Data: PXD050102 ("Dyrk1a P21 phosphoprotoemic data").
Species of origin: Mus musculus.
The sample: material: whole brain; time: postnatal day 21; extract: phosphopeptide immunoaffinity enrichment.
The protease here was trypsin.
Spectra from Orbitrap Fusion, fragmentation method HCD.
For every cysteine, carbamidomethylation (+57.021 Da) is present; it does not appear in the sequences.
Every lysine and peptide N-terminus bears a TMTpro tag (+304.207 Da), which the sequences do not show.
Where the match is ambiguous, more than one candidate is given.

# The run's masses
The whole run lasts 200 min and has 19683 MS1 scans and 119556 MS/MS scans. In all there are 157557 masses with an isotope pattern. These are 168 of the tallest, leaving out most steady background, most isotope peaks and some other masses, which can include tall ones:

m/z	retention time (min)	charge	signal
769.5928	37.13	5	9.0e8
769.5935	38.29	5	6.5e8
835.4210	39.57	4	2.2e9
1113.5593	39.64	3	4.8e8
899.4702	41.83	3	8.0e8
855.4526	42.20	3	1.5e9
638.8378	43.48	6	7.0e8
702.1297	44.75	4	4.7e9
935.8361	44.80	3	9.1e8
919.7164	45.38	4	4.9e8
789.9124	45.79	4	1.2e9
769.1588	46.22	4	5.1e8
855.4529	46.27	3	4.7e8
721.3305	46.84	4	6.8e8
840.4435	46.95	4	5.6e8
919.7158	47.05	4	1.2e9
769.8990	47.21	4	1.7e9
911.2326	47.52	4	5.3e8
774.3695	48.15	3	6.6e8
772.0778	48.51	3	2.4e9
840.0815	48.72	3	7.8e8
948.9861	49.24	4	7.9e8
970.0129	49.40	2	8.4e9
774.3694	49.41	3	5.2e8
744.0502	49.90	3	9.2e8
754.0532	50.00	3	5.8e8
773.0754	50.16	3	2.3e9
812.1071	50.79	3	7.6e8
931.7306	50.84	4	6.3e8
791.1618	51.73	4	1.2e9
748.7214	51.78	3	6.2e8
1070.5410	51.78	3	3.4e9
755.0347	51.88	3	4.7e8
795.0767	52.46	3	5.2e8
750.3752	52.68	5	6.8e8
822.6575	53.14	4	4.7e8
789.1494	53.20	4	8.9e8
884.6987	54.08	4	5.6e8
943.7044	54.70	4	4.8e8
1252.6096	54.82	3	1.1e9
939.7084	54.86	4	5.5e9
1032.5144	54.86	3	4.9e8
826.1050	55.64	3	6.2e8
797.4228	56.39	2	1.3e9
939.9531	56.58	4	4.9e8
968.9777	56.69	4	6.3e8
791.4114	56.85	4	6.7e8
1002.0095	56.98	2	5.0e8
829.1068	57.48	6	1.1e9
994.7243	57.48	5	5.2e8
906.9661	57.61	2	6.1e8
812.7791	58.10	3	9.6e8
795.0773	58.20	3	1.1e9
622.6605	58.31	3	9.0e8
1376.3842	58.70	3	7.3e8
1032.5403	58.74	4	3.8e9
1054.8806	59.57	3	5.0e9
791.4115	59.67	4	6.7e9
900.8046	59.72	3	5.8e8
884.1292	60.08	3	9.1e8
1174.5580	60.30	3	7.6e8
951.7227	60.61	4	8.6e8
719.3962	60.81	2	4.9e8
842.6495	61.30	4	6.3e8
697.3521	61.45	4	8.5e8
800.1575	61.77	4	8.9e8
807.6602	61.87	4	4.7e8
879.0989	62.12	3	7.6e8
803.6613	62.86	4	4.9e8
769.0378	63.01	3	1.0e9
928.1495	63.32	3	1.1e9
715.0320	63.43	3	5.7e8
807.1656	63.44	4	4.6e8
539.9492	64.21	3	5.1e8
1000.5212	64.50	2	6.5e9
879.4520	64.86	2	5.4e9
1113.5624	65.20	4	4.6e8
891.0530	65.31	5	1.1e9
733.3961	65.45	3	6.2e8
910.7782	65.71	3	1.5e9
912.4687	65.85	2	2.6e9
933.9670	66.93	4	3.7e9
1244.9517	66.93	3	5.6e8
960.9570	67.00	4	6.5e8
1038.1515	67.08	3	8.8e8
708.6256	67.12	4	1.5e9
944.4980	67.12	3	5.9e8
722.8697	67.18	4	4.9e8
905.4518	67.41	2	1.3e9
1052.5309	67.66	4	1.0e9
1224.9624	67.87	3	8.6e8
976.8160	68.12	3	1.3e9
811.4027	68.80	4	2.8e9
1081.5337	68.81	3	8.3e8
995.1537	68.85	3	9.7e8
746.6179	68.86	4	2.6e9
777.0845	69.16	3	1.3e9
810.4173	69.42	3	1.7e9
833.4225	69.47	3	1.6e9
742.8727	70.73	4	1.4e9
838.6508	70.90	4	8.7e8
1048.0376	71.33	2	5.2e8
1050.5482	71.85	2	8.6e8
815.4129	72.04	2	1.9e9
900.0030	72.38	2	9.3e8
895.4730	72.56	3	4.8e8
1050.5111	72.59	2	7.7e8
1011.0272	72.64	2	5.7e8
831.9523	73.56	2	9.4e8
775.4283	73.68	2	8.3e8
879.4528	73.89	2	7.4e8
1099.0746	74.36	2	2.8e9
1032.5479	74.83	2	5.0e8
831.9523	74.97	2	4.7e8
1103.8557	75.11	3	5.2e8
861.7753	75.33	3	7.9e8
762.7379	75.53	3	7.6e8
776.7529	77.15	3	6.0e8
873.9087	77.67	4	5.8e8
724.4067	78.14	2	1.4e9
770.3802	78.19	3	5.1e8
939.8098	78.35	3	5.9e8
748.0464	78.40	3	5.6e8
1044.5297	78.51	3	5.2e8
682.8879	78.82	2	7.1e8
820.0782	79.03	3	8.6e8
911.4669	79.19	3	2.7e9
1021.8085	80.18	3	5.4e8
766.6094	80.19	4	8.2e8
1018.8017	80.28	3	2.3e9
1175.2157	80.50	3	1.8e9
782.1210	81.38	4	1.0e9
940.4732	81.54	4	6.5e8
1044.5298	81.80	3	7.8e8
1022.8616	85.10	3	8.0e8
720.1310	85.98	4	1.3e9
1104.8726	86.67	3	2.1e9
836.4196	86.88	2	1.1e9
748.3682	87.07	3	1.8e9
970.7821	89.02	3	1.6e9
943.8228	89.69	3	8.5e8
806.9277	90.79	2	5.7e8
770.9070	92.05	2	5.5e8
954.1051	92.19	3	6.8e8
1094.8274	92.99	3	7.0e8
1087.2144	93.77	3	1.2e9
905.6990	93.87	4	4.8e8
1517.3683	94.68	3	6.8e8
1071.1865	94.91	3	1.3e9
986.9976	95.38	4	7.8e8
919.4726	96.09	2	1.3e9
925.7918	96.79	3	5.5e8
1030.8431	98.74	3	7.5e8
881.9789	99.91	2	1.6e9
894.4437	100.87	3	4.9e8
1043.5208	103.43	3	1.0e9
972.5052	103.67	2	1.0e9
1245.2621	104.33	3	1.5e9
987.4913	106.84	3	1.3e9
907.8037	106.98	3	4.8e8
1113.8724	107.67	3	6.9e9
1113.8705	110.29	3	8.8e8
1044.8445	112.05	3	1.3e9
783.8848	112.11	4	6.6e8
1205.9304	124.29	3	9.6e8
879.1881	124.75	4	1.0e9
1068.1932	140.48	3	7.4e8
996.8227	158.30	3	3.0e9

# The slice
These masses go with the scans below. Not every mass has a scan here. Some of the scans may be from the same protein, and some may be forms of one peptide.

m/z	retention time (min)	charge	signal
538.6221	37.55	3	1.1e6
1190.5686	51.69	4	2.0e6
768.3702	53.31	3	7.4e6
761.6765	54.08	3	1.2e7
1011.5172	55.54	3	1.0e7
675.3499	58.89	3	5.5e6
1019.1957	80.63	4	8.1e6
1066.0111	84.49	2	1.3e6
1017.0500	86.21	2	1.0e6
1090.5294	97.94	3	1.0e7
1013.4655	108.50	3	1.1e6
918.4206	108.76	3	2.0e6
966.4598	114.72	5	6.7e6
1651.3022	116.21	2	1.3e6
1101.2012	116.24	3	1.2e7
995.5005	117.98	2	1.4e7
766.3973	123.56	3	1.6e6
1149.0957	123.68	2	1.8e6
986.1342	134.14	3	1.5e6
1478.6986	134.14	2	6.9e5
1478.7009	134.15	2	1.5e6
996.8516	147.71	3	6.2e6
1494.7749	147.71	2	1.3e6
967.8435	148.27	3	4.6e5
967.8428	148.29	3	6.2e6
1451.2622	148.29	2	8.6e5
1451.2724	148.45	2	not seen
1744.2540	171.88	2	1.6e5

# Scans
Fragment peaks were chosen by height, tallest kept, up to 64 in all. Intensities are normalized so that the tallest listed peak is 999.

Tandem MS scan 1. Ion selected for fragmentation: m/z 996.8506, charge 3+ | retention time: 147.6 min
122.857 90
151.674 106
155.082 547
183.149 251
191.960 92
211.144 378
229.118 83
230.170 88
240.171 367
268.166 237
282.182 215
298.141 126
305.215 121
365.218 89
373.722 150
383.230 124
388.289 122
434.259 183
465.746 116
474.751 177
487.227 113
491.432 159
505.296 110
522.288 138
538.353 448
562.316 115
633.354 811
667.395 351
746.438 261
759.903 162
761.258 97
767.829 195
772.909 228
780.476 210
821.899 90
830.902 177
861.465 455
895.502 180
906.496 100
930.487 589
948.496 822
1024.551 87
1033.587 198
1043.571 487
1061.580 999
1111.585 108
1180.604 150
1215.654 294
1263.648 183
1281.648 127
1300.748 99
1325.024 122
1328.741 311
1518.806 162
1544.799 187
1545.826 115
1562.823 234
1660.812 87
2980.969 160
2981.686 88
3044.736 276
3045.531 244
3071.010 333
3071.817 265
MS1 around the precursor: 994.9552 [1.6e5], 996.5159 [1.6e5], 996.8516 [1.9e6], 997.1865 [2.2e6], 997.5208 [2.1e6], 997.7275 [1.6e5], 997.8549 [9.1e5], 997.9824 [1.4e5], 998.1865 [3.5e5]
Fragment ions:
538.353 y2 +KS
667.395 y3 +E
780.476 y4 +L
895.502 y5 +D
1024.551 y6 +E
1111.585 y7 +S
1660.812 y12
830.902 y12^2
434.259 b1 +E
505.296 b2 +A
562.316 b3 +G
633.354 b4 +A
746.438 b5 +L
861.465 b6 +D
948.496 b7 +S
1061.580 b8 +L
1215.654 b10 +PG
1328.741 b11 +I
1180.604 y8-98
1281.648 y9-98
1562.823 y12-98
821.899 y12-18^2
930.487 b7-18
1043.571 b8-18
1033.587 a8
1300.748 a11
155.082 internal PG
183.149 internal LP-28
211.144 internal LP
229.118 internal LD
268.166 internal LPG
282.182 internal PLA
365.218 internal PGIP
383.230 internal PLAT
305.215 tag ion
Top candidate: EAGALDSLPGIPLATS(+79.97)SEDLEKS, moderate / EAGALDSLPGIPLAT(+79.97)SSEDLEKS, very low / EAGALDSLPGIPLATSS(+79.97)EDLEKS, very low
Same sequence; the site is what is uncertain.

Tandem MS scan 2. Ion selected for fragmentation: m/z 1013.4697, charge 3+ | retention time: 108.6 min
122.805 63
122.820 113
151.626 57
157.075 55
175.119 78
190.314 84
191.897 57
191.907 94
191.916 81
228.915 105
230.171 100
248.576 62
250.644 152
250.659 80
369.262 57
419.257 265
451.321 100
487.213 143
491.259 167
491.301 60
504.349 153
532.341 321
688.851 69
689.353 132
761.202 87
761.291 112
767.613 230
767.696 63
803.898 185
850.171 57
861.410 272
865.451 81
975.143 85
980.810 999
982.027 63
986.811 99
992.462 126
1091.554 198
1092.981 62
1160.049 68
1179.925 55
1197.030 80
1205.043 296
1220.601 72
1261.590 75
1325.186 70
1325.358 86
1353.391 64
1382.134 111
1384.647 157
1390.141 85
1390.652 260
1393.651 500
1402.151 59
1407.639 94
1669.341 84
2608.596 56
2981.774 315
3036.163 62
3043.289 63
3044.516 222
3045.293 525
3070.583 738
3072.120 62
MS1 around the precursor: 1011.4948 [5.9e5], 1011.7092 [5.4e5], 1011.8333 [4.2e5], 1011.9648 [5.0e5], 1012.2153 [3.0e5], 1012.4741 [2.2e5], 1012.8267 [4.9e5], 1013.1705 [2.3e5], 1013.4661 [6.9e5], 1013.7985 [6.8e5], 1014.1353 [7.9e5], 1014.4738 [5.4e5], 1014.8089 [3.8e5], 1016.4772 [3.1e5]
Fragment ions:
175.119 y1 +R
865.451 y7
1091.554 y9 +PE
1220.601 y10 +E
688.851 y11^2 +R
803.898 y13^2 +TE
861.410 y14^2 +D
992.462 y16^2 +FD
419.257 b1 +N
532.341 b2 +I
1205.043 y20-98^2
1261.590 y21-98^2
504.349 a2
980.810 parent-98^3
Top candidate: NIPQMS(+79.97)FDDTEREPEQTFSLNR, high

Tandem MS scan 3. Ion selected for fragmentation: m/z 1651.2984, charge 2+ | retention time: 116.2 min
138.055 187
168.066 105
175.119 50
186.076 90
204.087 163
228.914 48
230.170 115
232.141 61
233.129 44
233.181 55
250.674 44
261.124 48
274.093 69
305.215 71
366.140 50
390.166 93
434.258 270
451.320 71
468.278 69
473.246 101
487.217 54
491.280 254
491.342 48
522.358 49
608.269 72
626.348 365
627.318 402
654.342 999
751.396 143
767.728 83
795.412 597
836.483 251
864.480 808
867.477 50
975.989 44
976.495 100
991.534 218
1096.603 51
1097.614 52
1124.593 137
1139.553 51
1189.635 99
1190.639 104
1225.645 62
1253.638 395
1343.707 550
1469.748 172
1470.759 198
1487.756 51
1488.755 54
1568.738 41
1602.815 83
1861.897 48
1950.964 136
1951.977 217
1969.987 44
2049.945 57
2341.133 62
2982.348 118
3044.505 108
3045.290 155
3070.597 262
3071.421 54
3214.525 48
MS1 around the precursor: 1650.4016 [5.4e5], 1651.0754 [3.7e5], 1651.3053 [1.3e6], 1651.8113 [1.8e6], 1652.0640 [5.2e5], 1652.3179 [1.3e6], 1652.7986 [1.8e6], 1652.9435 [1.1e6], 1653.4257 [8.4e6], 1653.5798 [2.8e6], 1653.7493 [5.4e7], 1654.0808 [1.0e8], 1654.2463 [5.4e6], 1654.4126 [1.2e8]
Fragment ions:
175.119 y1 +R
232.141 y2 +G
473.246 y5 +PGS
627.318 y7 +PG
795.412 y9 +PA
991.534 y11 +PV
1189.635 y13 +PT
1343.707 y15 +PG
434.258 b1 +E
491.280 b2 +G
654.342 b3 +Y
751.396 b4 +P
864.480 b5 +L
1124.593 b7 +PY
1253.638 b8 +E
1469.748 y17-98
1950.964 y22-98
975.989 y22-98^2
626.348 a3
836.483 a5
1096.603 a7
1225.645 a8
233.129 internal YP-28
261.124 internal YP
390.166 internal PYE
487.217 internal PYEP
305.215 tag ion
976.495 y22-98^2+i
1097.614 a7+i
1190.639 y13+i
1470.759 y17-98+i
1951.977 y22-98+i
Top candidate: EGYPLPYEPPATDGS(+79.97)PGPTPVPAPGPGSGR, moderate / EGYPLPYEPPAT(+79.97)DGSPGPTPVPAPGPGSGR, very low
Same sequence; the site is what is uncertain.

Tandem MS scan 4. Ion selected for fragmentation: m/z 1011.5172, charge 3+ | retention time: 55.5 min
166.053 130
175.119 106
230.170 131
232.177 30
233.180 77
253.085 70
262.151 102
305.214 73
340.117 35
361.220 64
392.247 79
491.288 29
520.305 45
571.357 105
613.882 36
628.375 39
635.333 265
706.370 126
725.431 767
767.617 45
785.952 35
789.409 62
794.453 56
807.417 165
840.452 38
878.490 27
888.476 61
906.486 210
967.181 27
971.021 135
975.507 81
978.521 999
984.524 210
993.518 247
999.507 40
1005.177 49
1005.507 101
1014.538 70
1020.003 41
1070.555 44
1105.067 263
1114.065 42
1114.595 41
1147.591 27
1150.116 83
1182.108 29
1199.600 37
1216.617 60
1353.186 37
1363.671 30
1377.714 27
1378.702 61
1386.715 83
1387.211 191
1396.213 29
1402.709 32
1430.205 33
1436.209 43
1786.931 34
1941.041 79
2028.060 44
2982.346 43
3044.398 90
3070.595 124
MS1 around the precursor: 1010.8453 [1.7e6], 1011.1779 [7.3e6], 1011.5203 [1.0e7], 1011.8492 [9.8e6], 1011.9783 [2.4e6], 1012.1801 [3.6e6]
Fragment ions:
175.119 y1 +R
262.151 y2 +S
361.220 y3 +V
571.357 y5 +PI
628.375 y6 +G
725.431 y7 +P
1020.003 y16^2
392.247 b1 +S
520.305 b2 +Q
635.333 b3 +D
706.370 b4 +A
807.417 b5 +T
906.486 b6 +V
993.518 b7 +S
1147.591 b9 +PG
1363.671 b11 +SE
1070.555 b15^2
794.453 y8-98
613.882 y9-98^2
785.952 y12-98^2
1941.041 y16-98
971.021 y16-98^2
2028.060 y17-98
1014.538 y17-98^2
1114.595 y19-98^2
1150.116 y20-98^2
789.409 b5-18
888.476 b6-18
975.507 b7-18
1216.617 b10-18
1105.067 b16-98^2
1182.108 b18-98^2
878.490 a6
978.521 parent-98^3
1005.177 parent-18^3
1005.507 parent-17^3
305.214 tag ion
Top candidate: SQDATVSPGSEQSEKS(+79.97)PGPIVSR via the M+1 peak, very high

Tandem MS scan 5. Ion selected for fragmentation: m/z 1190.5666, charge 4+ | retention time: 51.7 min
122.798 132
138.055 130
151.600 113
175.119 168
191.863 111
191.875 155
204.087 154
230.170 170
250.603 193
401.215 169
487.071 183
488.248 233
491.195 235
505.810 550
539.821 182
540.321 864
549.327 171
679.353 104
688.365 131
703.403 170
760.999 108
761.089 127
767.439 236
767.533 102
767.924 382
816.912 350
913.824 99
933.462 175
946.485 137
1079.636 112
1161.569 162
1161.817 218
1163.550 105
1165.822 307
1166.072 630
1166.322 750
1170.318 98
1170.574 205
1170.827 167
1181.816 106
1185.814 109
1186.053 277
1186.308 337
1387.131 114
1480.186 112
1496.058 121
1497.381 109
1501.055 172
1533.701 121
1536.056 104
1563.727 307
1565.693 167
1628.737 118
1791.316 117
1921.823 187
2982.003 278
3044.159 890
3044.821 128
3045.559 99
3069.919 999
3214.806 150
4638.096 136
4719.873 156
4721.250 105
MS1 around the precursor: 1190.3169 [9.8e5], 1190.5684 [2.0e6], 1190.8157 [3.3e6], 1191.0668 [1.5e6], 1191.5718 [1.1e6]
Fragment ions:
175.119 y1 +R
401.215 y3 +PE
488.248 y4 +S
688.365 y6 +TV
933.462 y9 +SSA
1163.550 y11 +TE
1565.693 y14 +QNC
1921.823 y18
1563.727 y26^2
1791.316 y30^2
505.810 b4^2
816.912 b9^2
946.485 b17^3
1079.636 b5-98
540.321 b5-98^2
679.353 b7-18^2
703.403 b8-98^2
767.924 b9-98^2
1165.822 parent-98^4
1185.814 parent-18^4
1186.053 parent-17^4
1166.072 parent-98^4+i
1166.322 parent-98^4+2i
1186.308 parent-17^4+i
Top candidate: TKGDS(+79.97)PTQEPASVCEKEPGSDQNCTESSATVSPER via the M+1 peak, high

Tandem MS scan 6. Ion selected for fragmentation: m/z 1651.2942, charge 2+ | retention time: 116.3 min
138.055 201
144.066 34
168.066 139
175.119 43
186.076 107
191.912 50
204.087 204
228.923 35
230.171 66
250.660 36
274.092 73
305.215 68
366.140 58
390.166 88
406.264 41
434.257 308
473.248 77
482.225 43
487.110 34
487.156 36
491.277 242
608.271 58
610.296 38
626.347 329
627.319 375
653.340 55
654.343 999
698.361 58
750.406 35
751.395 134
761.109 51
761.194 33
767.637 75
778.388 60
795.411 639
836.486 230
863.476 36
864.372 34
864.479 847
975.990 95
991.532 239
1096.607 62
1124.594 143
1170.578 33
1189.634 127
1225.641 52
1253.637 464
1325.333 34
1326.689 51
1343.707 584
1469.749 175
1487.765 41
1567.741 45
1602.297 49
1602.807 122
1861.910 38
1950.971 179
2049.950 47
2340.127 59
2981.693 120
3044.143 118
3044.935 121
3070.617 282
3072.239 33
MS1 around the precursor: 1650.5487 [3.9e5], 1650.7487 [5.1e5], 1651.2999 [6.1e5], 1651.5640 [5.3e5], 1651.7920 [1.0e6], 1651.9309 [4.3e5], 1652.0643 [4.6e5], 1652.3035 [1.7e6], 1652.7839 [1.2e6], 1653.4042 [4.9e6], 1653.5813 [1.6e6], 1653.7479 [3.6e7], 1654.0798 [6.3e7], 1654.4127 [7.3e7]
Fragment ions:
175.119 y1 +R
473.248 y5
627.319 y7 +PG
698.361 y8 +A
795.411 y9 +P
991.532 y11 +PV
1189.634 y13 +PT
1343.707 y15 +PG
1567.741 y17 +GS(+79.97)
434.257 b1 +E
491.277 b2 +G
654.343 b3 +Y
751.395 b4 +P
864.479 b5 +L
1124.594 b7 +PY
1253.637 b8 +E
610.296 y7-17
778.388 y9-17
1326.689 y15-17
1469.749 y17-98
1950.971 y22-98
975.990 y22-98^2
2340.127 y25-98
1170.578 y25-98^2
406.264 a1
626.347 a3
836.486 a5
1096.607 a7
1225.641 a8
1602.297 parent-98^2
390.166 internal PYE
482.225 internal PPATD
305.215 tag ion
1602.807 parent-98^2+i
Top candidate: EGYPLPYEPPATDGS(+79.97)PGPTPVPAPGPGSGR, high / EGYPLPYEPPAT(+79.97)DGSPGPTPVPAPGPGSGR, very low
Same sequence; the site is what is uncertain.

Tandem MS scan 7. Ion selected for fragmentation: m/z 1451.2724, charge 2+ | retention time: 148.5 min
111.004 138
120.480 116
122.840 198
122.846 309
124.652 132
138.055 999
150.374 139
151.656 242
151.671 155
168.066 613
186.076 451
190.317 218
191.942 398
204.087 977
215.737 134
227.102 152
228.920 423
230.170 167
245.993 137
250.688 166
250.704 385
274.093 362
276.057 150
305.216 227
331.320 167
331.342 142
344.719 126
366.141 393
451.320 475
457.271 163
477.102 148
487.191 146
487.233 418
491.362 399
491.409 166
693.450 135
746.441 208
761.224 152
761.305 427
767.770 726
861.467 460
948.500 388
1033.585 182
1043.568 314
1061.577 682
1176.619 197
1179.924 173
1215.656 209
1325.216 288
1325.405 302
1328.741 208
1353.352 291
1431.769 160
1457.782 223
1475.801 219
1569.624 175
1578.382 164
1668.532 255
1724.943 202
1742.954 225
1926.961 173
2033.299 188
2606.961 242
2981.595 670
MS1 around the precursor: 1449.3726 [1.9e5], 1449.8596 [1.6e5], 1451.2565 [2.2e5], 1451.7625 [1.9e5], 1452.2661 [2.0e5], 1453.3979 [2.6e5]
Fragment ions:
451.320 y1 +K
693.450 y3 +LE
746.441 b5
861.467 b6 +D
948.500 b7 +S
1061.577 b8 +L
1215.656 b10 +PG
1328.741 b11 +I
1475.801 y11-98
1742.954 y14-98
1043.568 b8-18
1033.585 a8
305.216 tag ion
Top candidate: EAGALDSLPGIPLATSS(+79.97)EDLEK, low / EAGALDSLPGIPLATS(+79.97)SEDLEK, very low / EAGALDSLPGIPLAT(+79.97)SSEDLEK, very low
Same sequence; the site is what is uncertain.

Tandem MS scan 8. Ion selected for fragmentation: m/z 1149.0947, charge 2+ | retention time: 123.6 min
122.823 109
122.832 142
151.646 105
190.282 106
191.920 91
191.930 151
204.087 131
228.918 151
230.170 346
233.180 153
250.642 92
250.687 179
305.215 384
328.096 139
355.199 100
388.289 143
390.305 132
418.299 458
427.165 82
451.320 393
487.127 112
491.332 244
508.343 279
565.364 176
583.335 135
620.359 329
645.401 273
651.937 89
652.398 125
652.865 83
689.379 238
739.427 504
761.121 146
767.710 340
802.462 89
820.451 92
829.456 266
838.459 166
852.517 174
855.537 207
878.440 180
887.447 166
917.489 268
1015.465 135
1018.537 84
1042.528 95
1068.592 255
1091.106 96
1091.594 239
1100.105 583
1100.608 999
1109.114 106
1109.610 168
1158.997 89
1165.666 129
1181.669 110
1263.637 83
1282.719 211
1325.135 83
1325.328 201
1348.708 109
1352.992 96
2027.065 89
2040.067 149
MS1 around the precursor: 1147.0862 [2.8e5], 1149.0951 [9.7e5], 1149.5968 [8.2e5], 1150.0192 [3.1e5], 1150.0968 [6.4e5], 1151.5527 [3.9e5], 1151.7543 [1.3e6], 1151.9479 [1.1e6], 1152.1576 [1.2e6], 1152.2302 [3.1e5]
Fragment ions:
451.320 y1 +K
565.364 y2 +N
652.398 y3 +S
739.427 y4 +S
852.517 y5 +I
1068.592 y7 +SE
1181.669 y8 +L
1282.719 y9 +T
418.299 b1 +L
620.359 b3 +SD
1015.465 b6 +S(+79.97)LD
689.379 b4-98
802.462 b5-98
917.489 b6-98
1018.537 b7-98
390.305 a1
1100.105 parent-98^2
305.215 tag ion
1100.608 parent-98^2+i
Top candidate: LSDS(+79.97)LDTLSEISSNK, very high

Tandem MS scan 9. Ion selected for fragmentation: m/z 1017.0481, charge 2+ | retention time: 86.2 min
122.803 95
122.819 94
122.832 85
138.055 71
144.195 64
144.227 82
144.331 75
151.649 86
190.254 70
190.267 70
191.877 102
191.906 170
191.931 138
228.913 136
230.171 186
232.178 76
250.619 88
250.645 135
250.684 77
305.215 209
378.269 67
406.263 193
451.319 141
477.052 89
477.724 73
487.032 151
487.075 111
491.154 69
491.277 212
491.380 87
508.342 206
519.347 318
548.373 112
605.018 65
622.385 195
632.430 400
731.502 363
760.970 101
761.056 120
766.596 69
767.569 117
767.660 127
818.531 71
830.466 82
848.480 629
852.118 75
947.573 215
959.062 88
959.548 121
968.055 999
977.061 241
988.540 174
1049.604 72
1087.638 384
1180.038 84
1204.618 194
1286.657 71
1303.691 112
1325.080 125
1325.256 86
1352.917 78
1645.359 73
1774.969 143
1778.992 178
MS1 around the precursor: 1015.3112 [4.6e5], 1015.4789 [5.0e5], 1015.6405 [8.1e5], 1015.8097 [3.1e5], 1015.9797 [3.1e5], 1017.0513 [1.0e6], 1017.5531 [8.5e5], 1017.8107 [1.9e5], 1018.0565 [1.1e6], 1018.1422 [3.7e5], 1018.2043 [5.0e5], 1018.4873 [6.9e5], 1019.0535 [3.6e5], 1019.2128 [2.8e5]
Fragment ions:
451.319 y1 +K
508.342 y2 +G
622.385 y3 +N
848.480 y5 +PE
406.263 b1 +T
519.347 b2 +L
632.430 b3 +I
731.502 b4 +V
818.531 b5 +S
947.573 b6 +E
830.466 y5-18
988.540 y7-98
1204.618 y9-98
1303.691 y10-98
1087.638 b8-98
378.269 a1
968.055 parent-98^2
305.215 tag ion
Top candidate: TLIVSEAS(+79.97)PENGK, very high

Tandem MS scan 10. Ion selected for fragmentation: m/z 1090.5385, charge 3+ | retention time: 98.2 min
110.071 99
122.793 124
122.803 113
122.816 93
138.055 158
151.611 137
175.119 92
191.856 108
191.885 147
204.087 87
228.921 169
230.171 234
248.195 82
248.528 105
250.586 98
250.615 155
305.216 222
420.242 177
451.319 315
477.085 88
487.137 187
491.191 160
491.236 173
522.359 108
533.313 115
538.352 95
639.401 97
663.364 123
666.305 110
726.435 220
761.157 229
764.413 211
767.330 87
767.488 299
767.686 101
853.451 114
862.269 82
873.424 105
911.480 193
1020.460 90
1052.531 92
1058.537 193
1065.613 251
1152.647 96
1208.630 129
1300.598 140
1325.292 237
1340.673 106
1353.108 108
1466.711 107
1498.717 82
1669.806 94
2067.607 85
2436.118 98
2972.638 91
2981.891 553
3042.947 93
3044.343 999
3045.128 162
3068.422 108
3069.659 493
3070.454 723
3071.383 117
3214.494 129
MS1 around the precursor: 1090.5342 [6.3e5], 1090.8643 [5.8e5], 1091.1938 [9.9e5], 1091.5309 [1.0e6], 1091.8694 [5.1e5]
Fragment ions:
451.319 y1 +K
538.352 y2 +S
639.401 y3 +T
726.435 y4 +S
1065.613 y7 +PLE
533.313 y7^2
1152.647 y8 +S
853.451 y13^2
420.242 b1 +D
663.364 b4 +TAA
764.413 b5 +T
911.480 b6 +F
1340.673 b10
1466.711 b12-98
305.216 tag ion
Top candidate: DTAATFQSVDGS(+79.97)PQAEQSPLESTSK, high

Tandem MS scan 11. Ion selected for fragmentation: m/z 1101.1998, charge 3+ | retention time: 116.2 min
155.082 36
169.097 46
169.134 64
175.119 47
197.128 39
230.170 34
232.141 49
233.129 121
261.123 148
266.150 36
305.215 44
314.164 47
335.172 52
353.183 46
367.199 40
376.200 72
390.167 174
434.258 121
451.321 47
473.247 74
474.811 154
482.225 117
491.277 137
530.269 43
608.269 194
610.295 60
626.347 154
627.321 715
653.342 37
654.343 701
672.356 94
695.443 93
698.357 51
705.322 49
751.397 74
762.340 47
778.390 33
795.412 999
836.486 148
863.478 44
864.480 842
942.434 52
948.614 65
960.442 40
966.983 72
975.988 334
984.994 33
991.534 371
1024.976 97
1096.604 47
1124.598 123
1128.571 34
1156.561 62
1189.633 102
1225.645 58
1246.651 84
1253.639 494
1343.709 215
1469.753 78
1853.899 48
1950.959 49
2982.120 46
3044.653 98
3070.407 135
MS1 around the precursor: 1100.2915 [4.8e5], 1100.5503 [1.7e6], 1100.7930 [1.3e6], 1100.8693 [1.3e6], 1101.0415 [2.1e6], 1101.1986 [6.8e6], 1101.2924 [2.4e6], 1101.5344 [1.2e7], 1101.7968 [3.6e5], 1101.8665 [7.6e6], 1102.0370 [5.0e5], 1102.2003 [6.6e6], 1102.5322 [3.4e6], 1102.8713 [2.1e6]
The same neutral mass as scan 6, in a different charge state and at about the same time. Shared peaks include that scan's y1, y5, y7, y8, y9, y11, y13 and y15.
Fragment ions:
175.119 y1 +R
232.141 y2 +G
473.247 y5 +PGS
530.269 y6 +G
627.321 y7 +P
314.164 y7^2
698.357 y8 +A
795.412 y9 +P
991.534 y11 +PV
1189.633 y13 +PT
1246.651 y14 +G
1343.709 y15 +P
672.356 y15^2
1024.976 y22^2
434.258 b1 +E
491.277 b2 +G
654.343 b3 +Y
751.397 b4 +P
864.480 b5 +L
1124.598 b7 +PY
1253.639 b8 +E
610.295 y7-17
778.390 y9-17
1469.753 y17-98
1950.959 y22-98
975.988 y22-98^2
626.347 a3
836.486 a5
1096.604 a7
1225.645 a8
155.082 internal PG
169.097 internal PA
169.134 internal PV-28
197.128 internal PV
233.129 internal YP-28
261.123 internal YP
266.150 internal PPA
353.183 internal PGPT
367.199 internal PPAT
390.167 internal PYE
482.225 internal PPATD
305.215 tag ion
Top candidate: EGYPLPYEPPATDGS(+79.97)PGPTPVPAPGPGSGR, high

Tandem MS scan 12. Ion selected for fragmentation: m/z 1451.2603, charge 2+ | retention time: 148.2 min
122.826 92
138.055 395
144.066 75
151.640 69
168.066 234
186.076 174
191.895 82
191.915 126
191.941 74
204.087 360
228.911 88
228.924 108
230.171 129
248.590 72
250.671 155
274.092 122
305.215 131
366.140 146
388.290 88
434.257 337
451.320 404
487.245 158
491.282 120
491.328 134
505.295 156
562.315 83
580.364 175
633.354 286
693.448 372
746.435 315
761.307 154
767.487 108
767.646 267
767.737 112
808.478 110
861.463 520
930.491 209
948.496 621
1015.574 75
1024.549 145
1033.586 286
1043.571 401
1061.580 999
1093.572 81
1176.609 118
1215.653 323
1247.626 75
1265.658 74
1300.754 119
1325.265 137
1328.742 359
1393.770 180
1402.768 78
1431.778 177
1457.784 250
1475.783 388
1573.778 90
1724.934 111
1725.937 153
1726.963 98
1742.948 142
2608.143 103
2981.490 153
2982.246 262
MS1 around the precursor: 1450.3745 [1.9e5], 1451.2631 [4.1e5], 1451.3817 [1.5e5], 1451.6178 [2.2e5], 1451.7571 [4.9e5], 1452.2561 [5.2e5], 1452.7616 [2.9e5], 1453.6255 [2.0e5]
Fragment ions:
451.320 y1 +K
580.364 y2 +E
693.448 y3 +L
808.478 y4 +D
1024.549 y6 +SE
1573.778 y11
434.257 b1 +E
505.295 b2 +A
562.315 b3 +G
633.354 b4 +A
746.435 b5 +L
861.463 b6 +D
948.496 b7 +S
1061.580 b8 +L
1215.653 b10 +PG
1328.742 b11 +I
1093.572 y7-98
1265.658 y9-98
1475.783 y11-98
1742.948 y14-98
930.491 b7-18
1043.571 b8-18
1033.586 a8
305.215 tag ion
Top candidate: EAGALDSLPGIPLATS(+79.97)SEDLEK, high / EAGALDSLPGIPLAT(+79.97)SSEDLEK, very low
Same sequence; the site is what is uncertain.

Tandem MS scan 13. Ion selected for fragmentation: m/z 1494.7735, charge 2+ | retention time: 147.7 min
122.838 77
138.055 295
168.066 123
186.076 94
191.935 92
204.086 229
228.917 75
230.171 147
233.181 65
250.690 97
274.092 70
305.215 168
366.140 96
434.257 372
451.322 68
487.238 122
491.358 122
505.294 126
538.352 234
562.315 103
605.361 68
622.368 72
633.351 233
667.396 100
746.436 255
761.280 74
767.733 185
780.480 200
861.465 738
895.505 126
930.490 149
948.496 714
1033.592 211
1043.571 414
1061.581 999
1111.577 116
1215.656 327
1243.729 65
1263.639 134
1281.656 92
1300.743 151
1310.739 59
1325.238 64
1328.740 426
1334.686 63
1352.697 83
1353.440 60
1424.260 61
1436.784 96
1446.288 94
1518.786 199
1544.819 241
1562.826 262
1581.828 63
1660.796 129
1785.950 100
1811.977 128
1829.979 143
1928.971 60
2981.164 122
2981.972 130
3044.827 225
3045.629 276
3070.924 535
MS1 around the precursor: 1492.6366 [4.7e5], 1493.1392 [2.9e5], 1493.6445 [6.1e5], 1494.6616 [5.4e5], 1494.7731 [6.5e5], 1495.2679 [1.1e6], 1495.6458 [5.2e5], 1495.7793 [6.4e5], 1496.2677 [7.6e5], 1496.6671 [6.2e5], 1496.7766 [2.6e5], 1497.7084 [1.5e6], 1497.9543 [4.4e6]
Compared with scan 12, this peptide measures about 87.03 Da heavier. Shared peaks include that scan's b3, b4, b5, b6, b7, b8, b10 and b11. Moved by the same mass: scan 12's y1 to 538.352 (y2 here), y2 to 667.396 (y3 here), y3 to 780.480 (y4 here), y4 to 895.505 (y5 here), y6 to 1111.577 (y7 here).
Fragment ions:
538.352 y2 +KS
667.396 y3 +E
780.480 y4 +L
895.505 y5 +D
1111.577 y7 +SE
1660.796 y12
434.257 b1 +E
505.294 b2 +A
562.315 b3 +G
633.351 b4 +A
746.436 b5 +L
861.465 b6 +D
948.496 b7 +S
1061.581 b8 +L
1215.656 b10 +PG
1328.740 b11 +I
1281.656 y9-98
1352.697 y10-98
1562.826 y12-98
1829.979 y15-98
930.490 b7-18
1043.571 b8-18
1310.739 b11-18
605.361 a4
1033.592 a8
1300.743 a11
305.215 tag ion
Top candidate: EAGALDSLPGIPLATS(+79.97)SEDLEKS, moderate / EAGALDSLPGIPLAT(+79.97)SSEDLEKS, very low
Same sequence; the site is what is uncertain.

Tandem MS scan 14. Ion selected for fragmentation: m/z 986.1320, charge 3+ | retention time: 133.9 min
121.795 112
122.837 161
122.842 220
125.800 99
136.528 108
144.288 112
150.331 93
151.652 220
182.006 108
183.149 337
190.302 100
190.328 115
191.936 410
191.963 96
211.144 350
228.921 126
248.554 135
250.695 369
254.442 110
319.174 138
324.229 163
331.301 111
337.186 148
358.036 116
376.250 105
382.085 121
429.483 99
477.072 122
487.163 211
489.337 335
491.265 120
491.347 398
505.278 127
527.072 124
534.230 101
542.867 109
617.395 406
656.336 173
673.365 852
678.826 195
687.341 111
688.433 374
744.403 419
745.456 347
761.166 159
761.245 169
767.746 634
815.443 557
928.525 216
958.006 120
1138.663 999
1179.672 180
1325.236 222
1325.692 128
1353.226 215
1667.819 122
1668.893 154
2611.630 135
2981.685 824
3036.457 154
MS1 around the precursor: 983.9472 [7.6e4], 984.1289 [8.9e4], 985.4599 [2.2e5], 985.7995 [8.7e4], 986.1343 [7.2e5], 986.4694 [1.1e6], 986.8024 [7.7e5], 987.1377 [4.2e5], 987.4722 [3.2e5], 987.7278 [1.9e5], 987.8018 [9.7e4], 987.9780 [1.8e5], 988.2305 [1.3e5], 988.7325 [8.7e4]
Fragment ions:
319.174 y3 +SGR
505.278 y5 +SV
673.365 y7 +PA
337.186 y7^2
744.403 y8 +A
815.443 y9 +A
928.525 y10 +L
1138.663 y12 +PL
376.250 b1 +A
489.337 b2 +I
617.395 b3 +Q
688.433 b4 +A
745.456 b5 +G
656.336 y7-17
324.229 internal LPL
Top candidate: AIQAGCS(+79.97)QDDDCLPLLAAPASVSGR, very high

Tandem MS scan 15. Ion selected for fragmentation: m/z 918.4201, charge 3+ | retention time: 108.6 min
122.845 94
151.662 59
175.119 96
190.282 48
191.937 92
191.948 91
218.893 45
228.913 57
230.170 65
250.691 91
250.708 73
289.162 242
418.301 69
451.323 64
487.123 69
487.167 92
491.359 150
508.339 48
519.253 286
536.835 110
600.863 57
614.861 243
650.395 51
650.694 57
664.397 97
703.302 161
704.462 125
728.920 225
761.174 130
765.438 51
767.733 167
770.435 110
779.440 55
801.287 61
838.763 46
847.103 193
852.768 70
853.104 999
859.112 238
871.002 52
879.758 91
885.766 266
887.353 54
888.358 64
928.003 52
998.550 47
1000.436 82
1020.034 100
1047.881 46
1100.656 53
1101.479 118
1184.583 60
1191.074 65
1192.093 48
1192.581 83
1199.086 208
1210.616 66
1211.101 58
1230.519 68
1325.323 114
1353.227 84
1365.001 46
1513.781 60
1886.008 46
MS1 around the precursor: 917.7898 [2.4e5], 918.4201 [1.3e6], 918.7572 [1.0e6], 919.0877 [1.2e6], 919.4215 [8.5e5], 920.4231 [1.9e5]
Fragment ions:
175.119 y1 +R
289.162 y2 +N
519.253 y4 +TE
801.287 y6 +S(+79.97)D
1100.656 b7
614.861 b8^2 +Q
664.397 b9^2 +V
728.920 b10^2 +E
779.440 b11^2 +T
703.302 y6-98
770.435 b11-18^2
928.003 b14-98^2
885.766 parent-98^3
Top candidate: WRPSIGVQVETIS(+79.97)DS(+79.97)DTENR, low / WRPSIGVQVET(+79.97)ISDS(+79.97)DTENR, very low
Same sequence; the site is what is uncertain.

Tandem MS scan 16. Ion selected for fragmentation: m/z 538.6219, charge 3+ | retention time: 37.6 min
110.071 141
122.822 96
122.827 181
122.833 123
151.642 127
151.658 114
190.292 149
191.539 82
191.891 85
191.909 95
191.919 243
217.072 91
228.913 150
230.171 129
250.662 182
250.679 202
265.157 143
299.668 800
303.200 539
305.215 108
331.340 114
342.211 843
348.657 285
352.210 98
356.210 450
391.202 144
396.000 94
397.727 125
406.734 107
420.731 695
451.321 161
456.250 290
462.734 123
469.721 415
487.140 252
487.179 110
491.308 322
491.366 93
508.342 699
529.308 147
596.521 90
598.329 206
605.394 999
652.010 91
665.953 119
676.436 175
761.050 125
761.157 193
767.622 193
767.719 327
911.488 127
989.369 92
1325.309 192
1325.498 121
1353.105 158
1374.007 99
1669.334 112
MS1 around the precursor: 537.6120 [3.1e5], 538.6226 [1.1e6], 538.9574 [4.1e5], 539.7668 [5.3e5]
Fragment ions:
451.321 y1 +K
508.342 y2 +G
605.394 y3 +P
303.200 y3^2
676.436 y4 +A
529.308 b2 +SH
265.157 b2^2
348.657 b3^2 +S(+79.97)
469.721 b5^2 +LE
598.329 b3-98
299.668 b3-98^2
356.210 b4-98^2
420.731 b5-98^2
911.488 b6-98
456.250 b6-98^2
110.071 H immonium
305.215 tag ion
Top candidate: SHS(+79.97)LEAPGK, high

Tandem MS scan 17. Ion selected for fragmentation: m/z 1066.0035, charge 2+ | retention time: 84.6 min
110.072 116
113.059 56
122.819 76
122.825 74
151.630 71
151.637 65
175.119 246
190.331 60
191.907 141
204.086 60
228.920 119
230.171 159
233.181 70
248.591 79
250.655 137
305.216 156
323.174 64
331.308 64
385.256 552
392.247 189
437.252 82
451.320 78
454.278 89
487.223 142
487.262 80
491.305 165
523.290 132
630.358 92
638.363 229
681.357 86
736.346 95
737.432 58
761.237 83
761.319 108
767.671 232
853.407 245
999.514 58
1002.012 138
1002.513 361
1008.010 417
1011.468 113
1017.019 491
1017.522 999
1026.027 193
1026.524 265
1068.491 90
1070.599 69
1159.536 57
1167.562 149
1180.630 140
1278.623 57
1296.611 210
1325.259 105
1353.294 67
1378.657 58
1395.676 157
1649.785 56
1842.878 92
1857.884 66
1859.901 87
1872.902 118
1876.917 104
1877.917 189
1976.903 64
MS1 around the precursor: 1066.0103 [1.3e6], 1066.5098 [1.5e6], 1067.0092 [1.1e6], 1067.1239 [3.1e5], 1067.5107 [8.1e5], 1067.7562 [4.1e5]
Fragment ions:
175.119 y1 +R
385.256 y3 +PL
736.346 y6 +PSS(+79.97)
1278.623 y12
392.247 b1 +S
523.290 b2 +M
681.357 b4 +GT
853.407 b6 +GD
1011.468 b8 +SA
1068.491 b9 +G
1167.562 b10 +V
1296.611 b11 +E
1395.676 b12 +V
454.278 y4-98
638.363 y6-98
737.432 y7-98
1180.630 y12-98
1017.019 parent-98^2
305.216 tag ion
1017.522 parent-98^2+i
Top candidate: SMGTGDSAGVEVPSS(+79.97)PLR, very high

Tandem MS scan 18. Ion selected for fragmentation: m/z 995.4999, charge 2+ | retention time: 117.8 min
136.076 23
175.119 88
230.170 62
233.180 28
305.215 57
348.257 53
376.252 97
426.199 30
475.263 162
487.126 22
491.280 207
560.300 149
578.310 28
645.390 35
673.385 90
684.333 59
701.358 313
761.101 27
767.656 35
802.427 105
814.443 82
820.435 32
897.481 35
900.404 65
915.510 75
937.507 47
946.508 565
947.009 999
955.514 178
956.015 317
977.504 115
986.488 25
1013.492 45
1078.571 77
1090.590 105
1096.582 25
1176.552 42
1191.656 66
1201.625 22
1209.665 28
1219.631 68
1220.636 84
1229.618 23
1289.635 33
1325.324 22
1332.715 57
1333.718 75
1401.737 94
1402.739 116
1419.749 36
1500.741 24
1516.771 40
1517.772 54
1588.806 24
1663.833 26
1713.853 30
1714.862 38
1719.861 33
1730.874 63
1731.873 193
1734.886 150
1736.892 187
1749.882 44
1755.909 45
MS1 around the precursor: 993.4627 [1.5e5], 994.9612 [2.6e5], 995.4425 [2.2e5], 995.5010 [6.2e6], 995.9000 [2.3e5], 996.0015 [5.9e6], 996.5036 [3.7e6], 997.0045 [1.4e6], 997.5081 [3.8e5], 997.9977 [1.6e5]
Fragment ions:
175.119 y1 +R
475.263 y4 +AQT
701.358 y6 +PE
814.443 y7 +I
977.504 y8 +Y
1090.590 y9 +I
1219.631 y10 +E
1332.715 y11 +I
376.252 b1 +A
491.280 b2 +D
900.404 b5 +S(+79.97)IE
1013.492 b6 +I
1176.552 b7 +Y
1289.635 b8 +I
684.333 y6-17
1201.625 y10-18
1401.737 y12-98
1516.771 y13-98
560.300 b3-98
673.385 b4-98
802.427 b5-98
915.510 b6-98
1078.571 b7-98
1191.656 b8-98
348.257 a1
946.508 parent-98^2
986.488 parent-18^2
426.199 internal PEAQ
136.076 Y immonium
305.215 tag ion
947.009 parent-98^2+i
1220.636 y10+i
1333.718 y11+i
1402.739 y12-98+i
1517.772 y13-98+i
Top candidate: ADS(+79.97)IEIYIPEAQTR, very high

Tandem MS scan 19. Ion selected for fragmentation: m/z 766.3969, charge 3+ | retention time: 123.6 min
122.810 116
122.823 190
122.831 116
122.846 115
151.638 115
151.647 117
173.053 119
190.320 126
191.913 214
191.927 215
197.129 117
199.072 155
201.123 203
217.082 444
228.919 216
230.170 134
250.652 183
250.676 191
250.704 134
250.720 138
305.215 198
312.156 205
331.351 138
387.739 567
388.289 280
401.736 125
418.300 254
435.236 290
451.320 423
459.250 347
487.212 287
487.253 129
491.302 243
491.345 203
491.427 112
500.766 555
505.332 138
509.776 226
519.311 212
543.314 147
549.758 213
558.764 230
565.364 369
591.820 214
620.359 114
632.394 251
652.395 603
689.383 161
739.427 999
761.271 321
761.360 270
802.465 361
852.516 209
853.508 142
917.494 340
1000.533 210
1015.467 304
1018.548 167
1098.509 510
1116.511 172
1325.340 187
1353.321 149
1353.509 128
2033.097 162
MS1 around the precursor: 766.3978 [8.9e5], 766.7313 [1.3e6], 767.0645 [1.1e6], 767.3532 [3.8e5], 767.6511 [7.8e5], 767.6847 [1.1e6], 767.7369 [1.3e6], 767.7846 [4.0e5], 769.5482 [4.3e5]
The same neutral mass as scan 8, at another charge and at about the same time. The peaks in common include scan 8's b1, b3, b6, y1, y2, y3, y4 and y5.
Fragment ions:
451.320 y1 +K
565.364 y2 +N
652.395 y3 +S
739.427 y4 +S
852.516 y5 +I
418.300 b1 +L
505.332 b2 +S
620.359 b3 +D
1015.467 b6 +S(+79.97)LD
1116.511 b7 +T
689.383 b4-98
802.465 b5-98
917.494 b6-98
1098.509 b7-18
305.215 tag ion
Top candidate: LSDS(+79.97)LDTLSEISSNK, very high

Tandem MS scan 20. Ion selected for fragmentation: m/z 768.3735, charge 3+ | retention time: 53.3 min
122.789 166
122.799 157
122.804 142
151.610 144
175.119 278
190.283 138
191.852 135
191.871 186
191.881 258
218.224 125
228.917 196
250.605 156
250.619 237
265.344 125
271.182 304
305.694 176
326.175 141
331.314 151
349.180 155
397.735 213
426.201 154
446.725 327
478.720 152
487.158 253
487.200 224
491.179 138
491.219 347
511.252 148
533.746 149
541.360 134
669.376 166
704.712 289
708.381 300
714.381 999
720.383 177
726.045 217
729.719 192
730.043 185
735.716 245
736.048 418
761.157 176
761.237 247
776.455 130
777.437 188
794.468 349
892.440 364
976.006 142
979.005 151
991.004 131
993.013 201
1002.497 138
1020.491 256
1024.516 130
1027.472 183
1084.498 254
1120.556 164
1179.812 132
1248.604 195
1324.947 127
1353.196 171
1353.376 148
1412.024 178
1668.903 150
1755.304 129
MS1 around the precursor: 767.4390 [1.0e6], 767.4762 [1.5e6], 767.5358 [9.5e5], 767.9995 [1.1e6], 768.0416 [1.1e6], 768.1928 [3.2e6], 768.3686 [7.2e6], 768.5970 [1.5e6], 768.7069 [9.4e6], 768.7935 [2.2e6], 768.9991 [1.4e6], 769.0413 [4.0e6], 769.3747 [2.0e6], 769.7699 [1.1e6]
Fragment ions:
175.119 y1 +R
541.360 y4 +PLR
271.182 y4^2
892.440 y7 +PSS(+79.97)
446.725 y7^2
1120.556 y9 +EV
1027.472 b8
1084.498 b9 +G
305.694 y5-98^2
794.468 y7-98
397.735 y7-98^2
1020.491 b9-64
1248.604 b11-64
735.716 parent-98^3
326.175 internal EVP
736.048 parent-98^3+i
Top candidate: SM(+15.99)GTGDSAGVEVPSS(+79.97)PLRR, high

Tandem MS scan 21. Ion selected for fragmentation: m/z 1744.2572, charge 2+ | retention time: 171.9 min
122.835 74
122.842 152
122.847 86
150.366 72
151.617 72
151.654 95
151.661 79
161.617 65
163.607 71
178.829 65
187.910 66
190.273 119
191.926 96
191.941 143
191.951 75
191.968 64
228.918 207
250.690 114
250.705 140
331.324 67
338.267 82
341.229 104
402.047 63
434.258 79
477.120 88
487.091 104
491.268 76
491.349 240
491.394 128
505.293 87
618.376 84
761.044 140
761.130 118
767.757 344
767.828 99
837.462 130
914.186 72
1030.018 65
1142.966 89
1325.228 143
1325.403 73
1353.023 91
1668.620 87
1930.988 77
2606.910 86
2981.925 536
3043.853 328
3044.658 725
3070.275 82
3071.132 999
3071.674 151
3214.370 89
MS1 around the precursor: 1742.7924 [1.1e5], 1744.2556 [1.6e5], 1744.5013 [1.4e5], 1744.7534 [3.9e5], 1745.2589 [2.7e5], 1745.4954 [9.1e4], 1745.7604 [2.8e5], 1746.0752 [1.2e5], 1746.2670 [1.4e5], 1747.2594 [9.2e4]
Fragment ions:
837.462 y7
434.258 b1 +E
505.293 b2 +A
618.376 b3 +L
1353.023 y23-18^2
Top candidate: EALFS(+79.97)DDDDDDEEEDAVNLEPFISAFR, low

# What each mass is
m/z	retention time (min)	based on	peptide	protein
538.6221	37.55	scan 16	SHS(+79.97)LEAPGK	Dlgap3
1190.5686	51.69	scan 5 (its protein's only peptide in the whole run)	TKGDS(+79.97)PTQEPASVCEKEPGSDQNCTESSATVSPER via the M+1 peak	Chd6 (rests on one peptide)
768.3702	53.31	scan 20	SM(+15.99)GTGDSAGVEVPSS(+79.97)PLRR	Zc3hc1
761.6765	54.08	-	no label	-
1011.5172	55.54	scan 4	SQDATVSPGSEQSEKS(+79.97)PGPIVSR via the M+1 peak	Zc3hc1
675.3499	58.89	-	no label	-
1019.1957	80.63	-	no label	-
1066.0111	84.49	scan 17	SMGTGDSAGVEVPSS(+79.97)PLR	Zc3hc1
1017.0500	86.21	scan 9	TLIVSEAS(+79.97)PENGK	Gprasp1
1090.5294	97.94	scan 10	DTAATFQSVDGS(+79.97)PQAEQSPLESTSK	Zc3hc1
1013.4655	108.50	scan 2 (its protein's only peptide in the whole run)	NIPQMS(+79.97)FDDTEREPEQTFSLNR	Pithd1 (rests on one peptide)
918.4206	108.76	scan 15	WRPSIGVQVETIS(+79.97)DS(+79.97)DTENR (site uncertain)	Dlgap3
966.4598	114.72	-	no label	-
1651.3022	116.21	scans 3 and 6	EGYPLPYEPPATDGS(+79.97)PGPTPVPAPGPGSGR (site uncertain)	Dlgap3
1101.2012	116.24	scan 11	EGYPLPYEPPATDGS(+79.97)PGPTPVPAPGPGSGR	Dlgap3
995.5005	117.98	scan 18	ADS(+79.97)IEIYIPEAQTR	Dlgap3 (or a close relative)
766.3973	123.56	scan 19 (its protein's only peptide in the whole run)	LSDS(+79.97)LDTLSEISSNK	Clip4 (rests on one peptide)
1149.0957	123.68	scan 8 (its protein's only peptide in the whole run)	LSDS(+79.97)LDTLSEISSNK	Clip4 (rests on one peptide)
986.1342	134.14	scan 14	AIQAGCS(+79.97)QDDDCLPLLAAPASVSGR	Dlgap3
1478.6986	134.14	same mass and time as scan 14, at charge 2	AIQAGCS(+79.97)QDDDCLPLLAAPASVSGR	Dlgap3
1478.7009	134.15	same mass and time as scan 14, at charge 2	AIQAGCS(+79.97)QDDDCLPLLAAPASVSGR	Dlgap3
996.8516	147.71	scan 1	EAGALDSLPGIPLATS(+79.97)SEDLEKS (site uncertain)	Gal
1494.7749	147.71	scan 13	EAGALDSLPGIPLATS(+79.97)SEDLEKS (site uncertain)	Gal
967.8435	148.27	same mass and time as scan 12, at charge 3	EAGALDSLPGIPLATS(+79.97)SEDLEK (site uncertain)	Gal
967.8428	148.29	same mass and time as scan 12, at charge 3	EAGALDSLPGIPLATS(+79.97)SEDLEK (site uncertain)	Gal
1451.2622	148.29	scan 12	EAGALDSLPGIPLATS(+79.97)SEDLEK (site uncertain)	Gal
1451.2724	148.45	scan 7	EAGALDSLPGIPLATSS(+79.97)EDLEK (site uncertain)	Gal
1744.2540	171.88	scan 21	EALFS(+79.97)DDDDDDEEEDAVNLEPFISAFR (uncertain)	Gprasp1, if the peptide is right

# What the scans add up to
- Scans 1, 7, 12 and 13: 2 peptides of Galanin peptides (Gal, P47212). These scans cover residues 102-124 of its 124 residues.
- Scans 3, 6, 11, 14, 15, 16 and 18: 5 peptides of Disks large-associated protein 3 (Dlgap3, Q6PFD5). These scans cover residues 183-191, 504-528, 629-648, 739-768 and 963-976 of its 977 residues. 1 of the peptides could also come from a close relative.
- Scans 4, 10, 17 and 20: 4 peptides of Zinc finger C3HC-type protein 1 (Zc3hc1, Q80YV2). These scans cover residues 51-75, 328-350 and 380-398 of its 501 residues.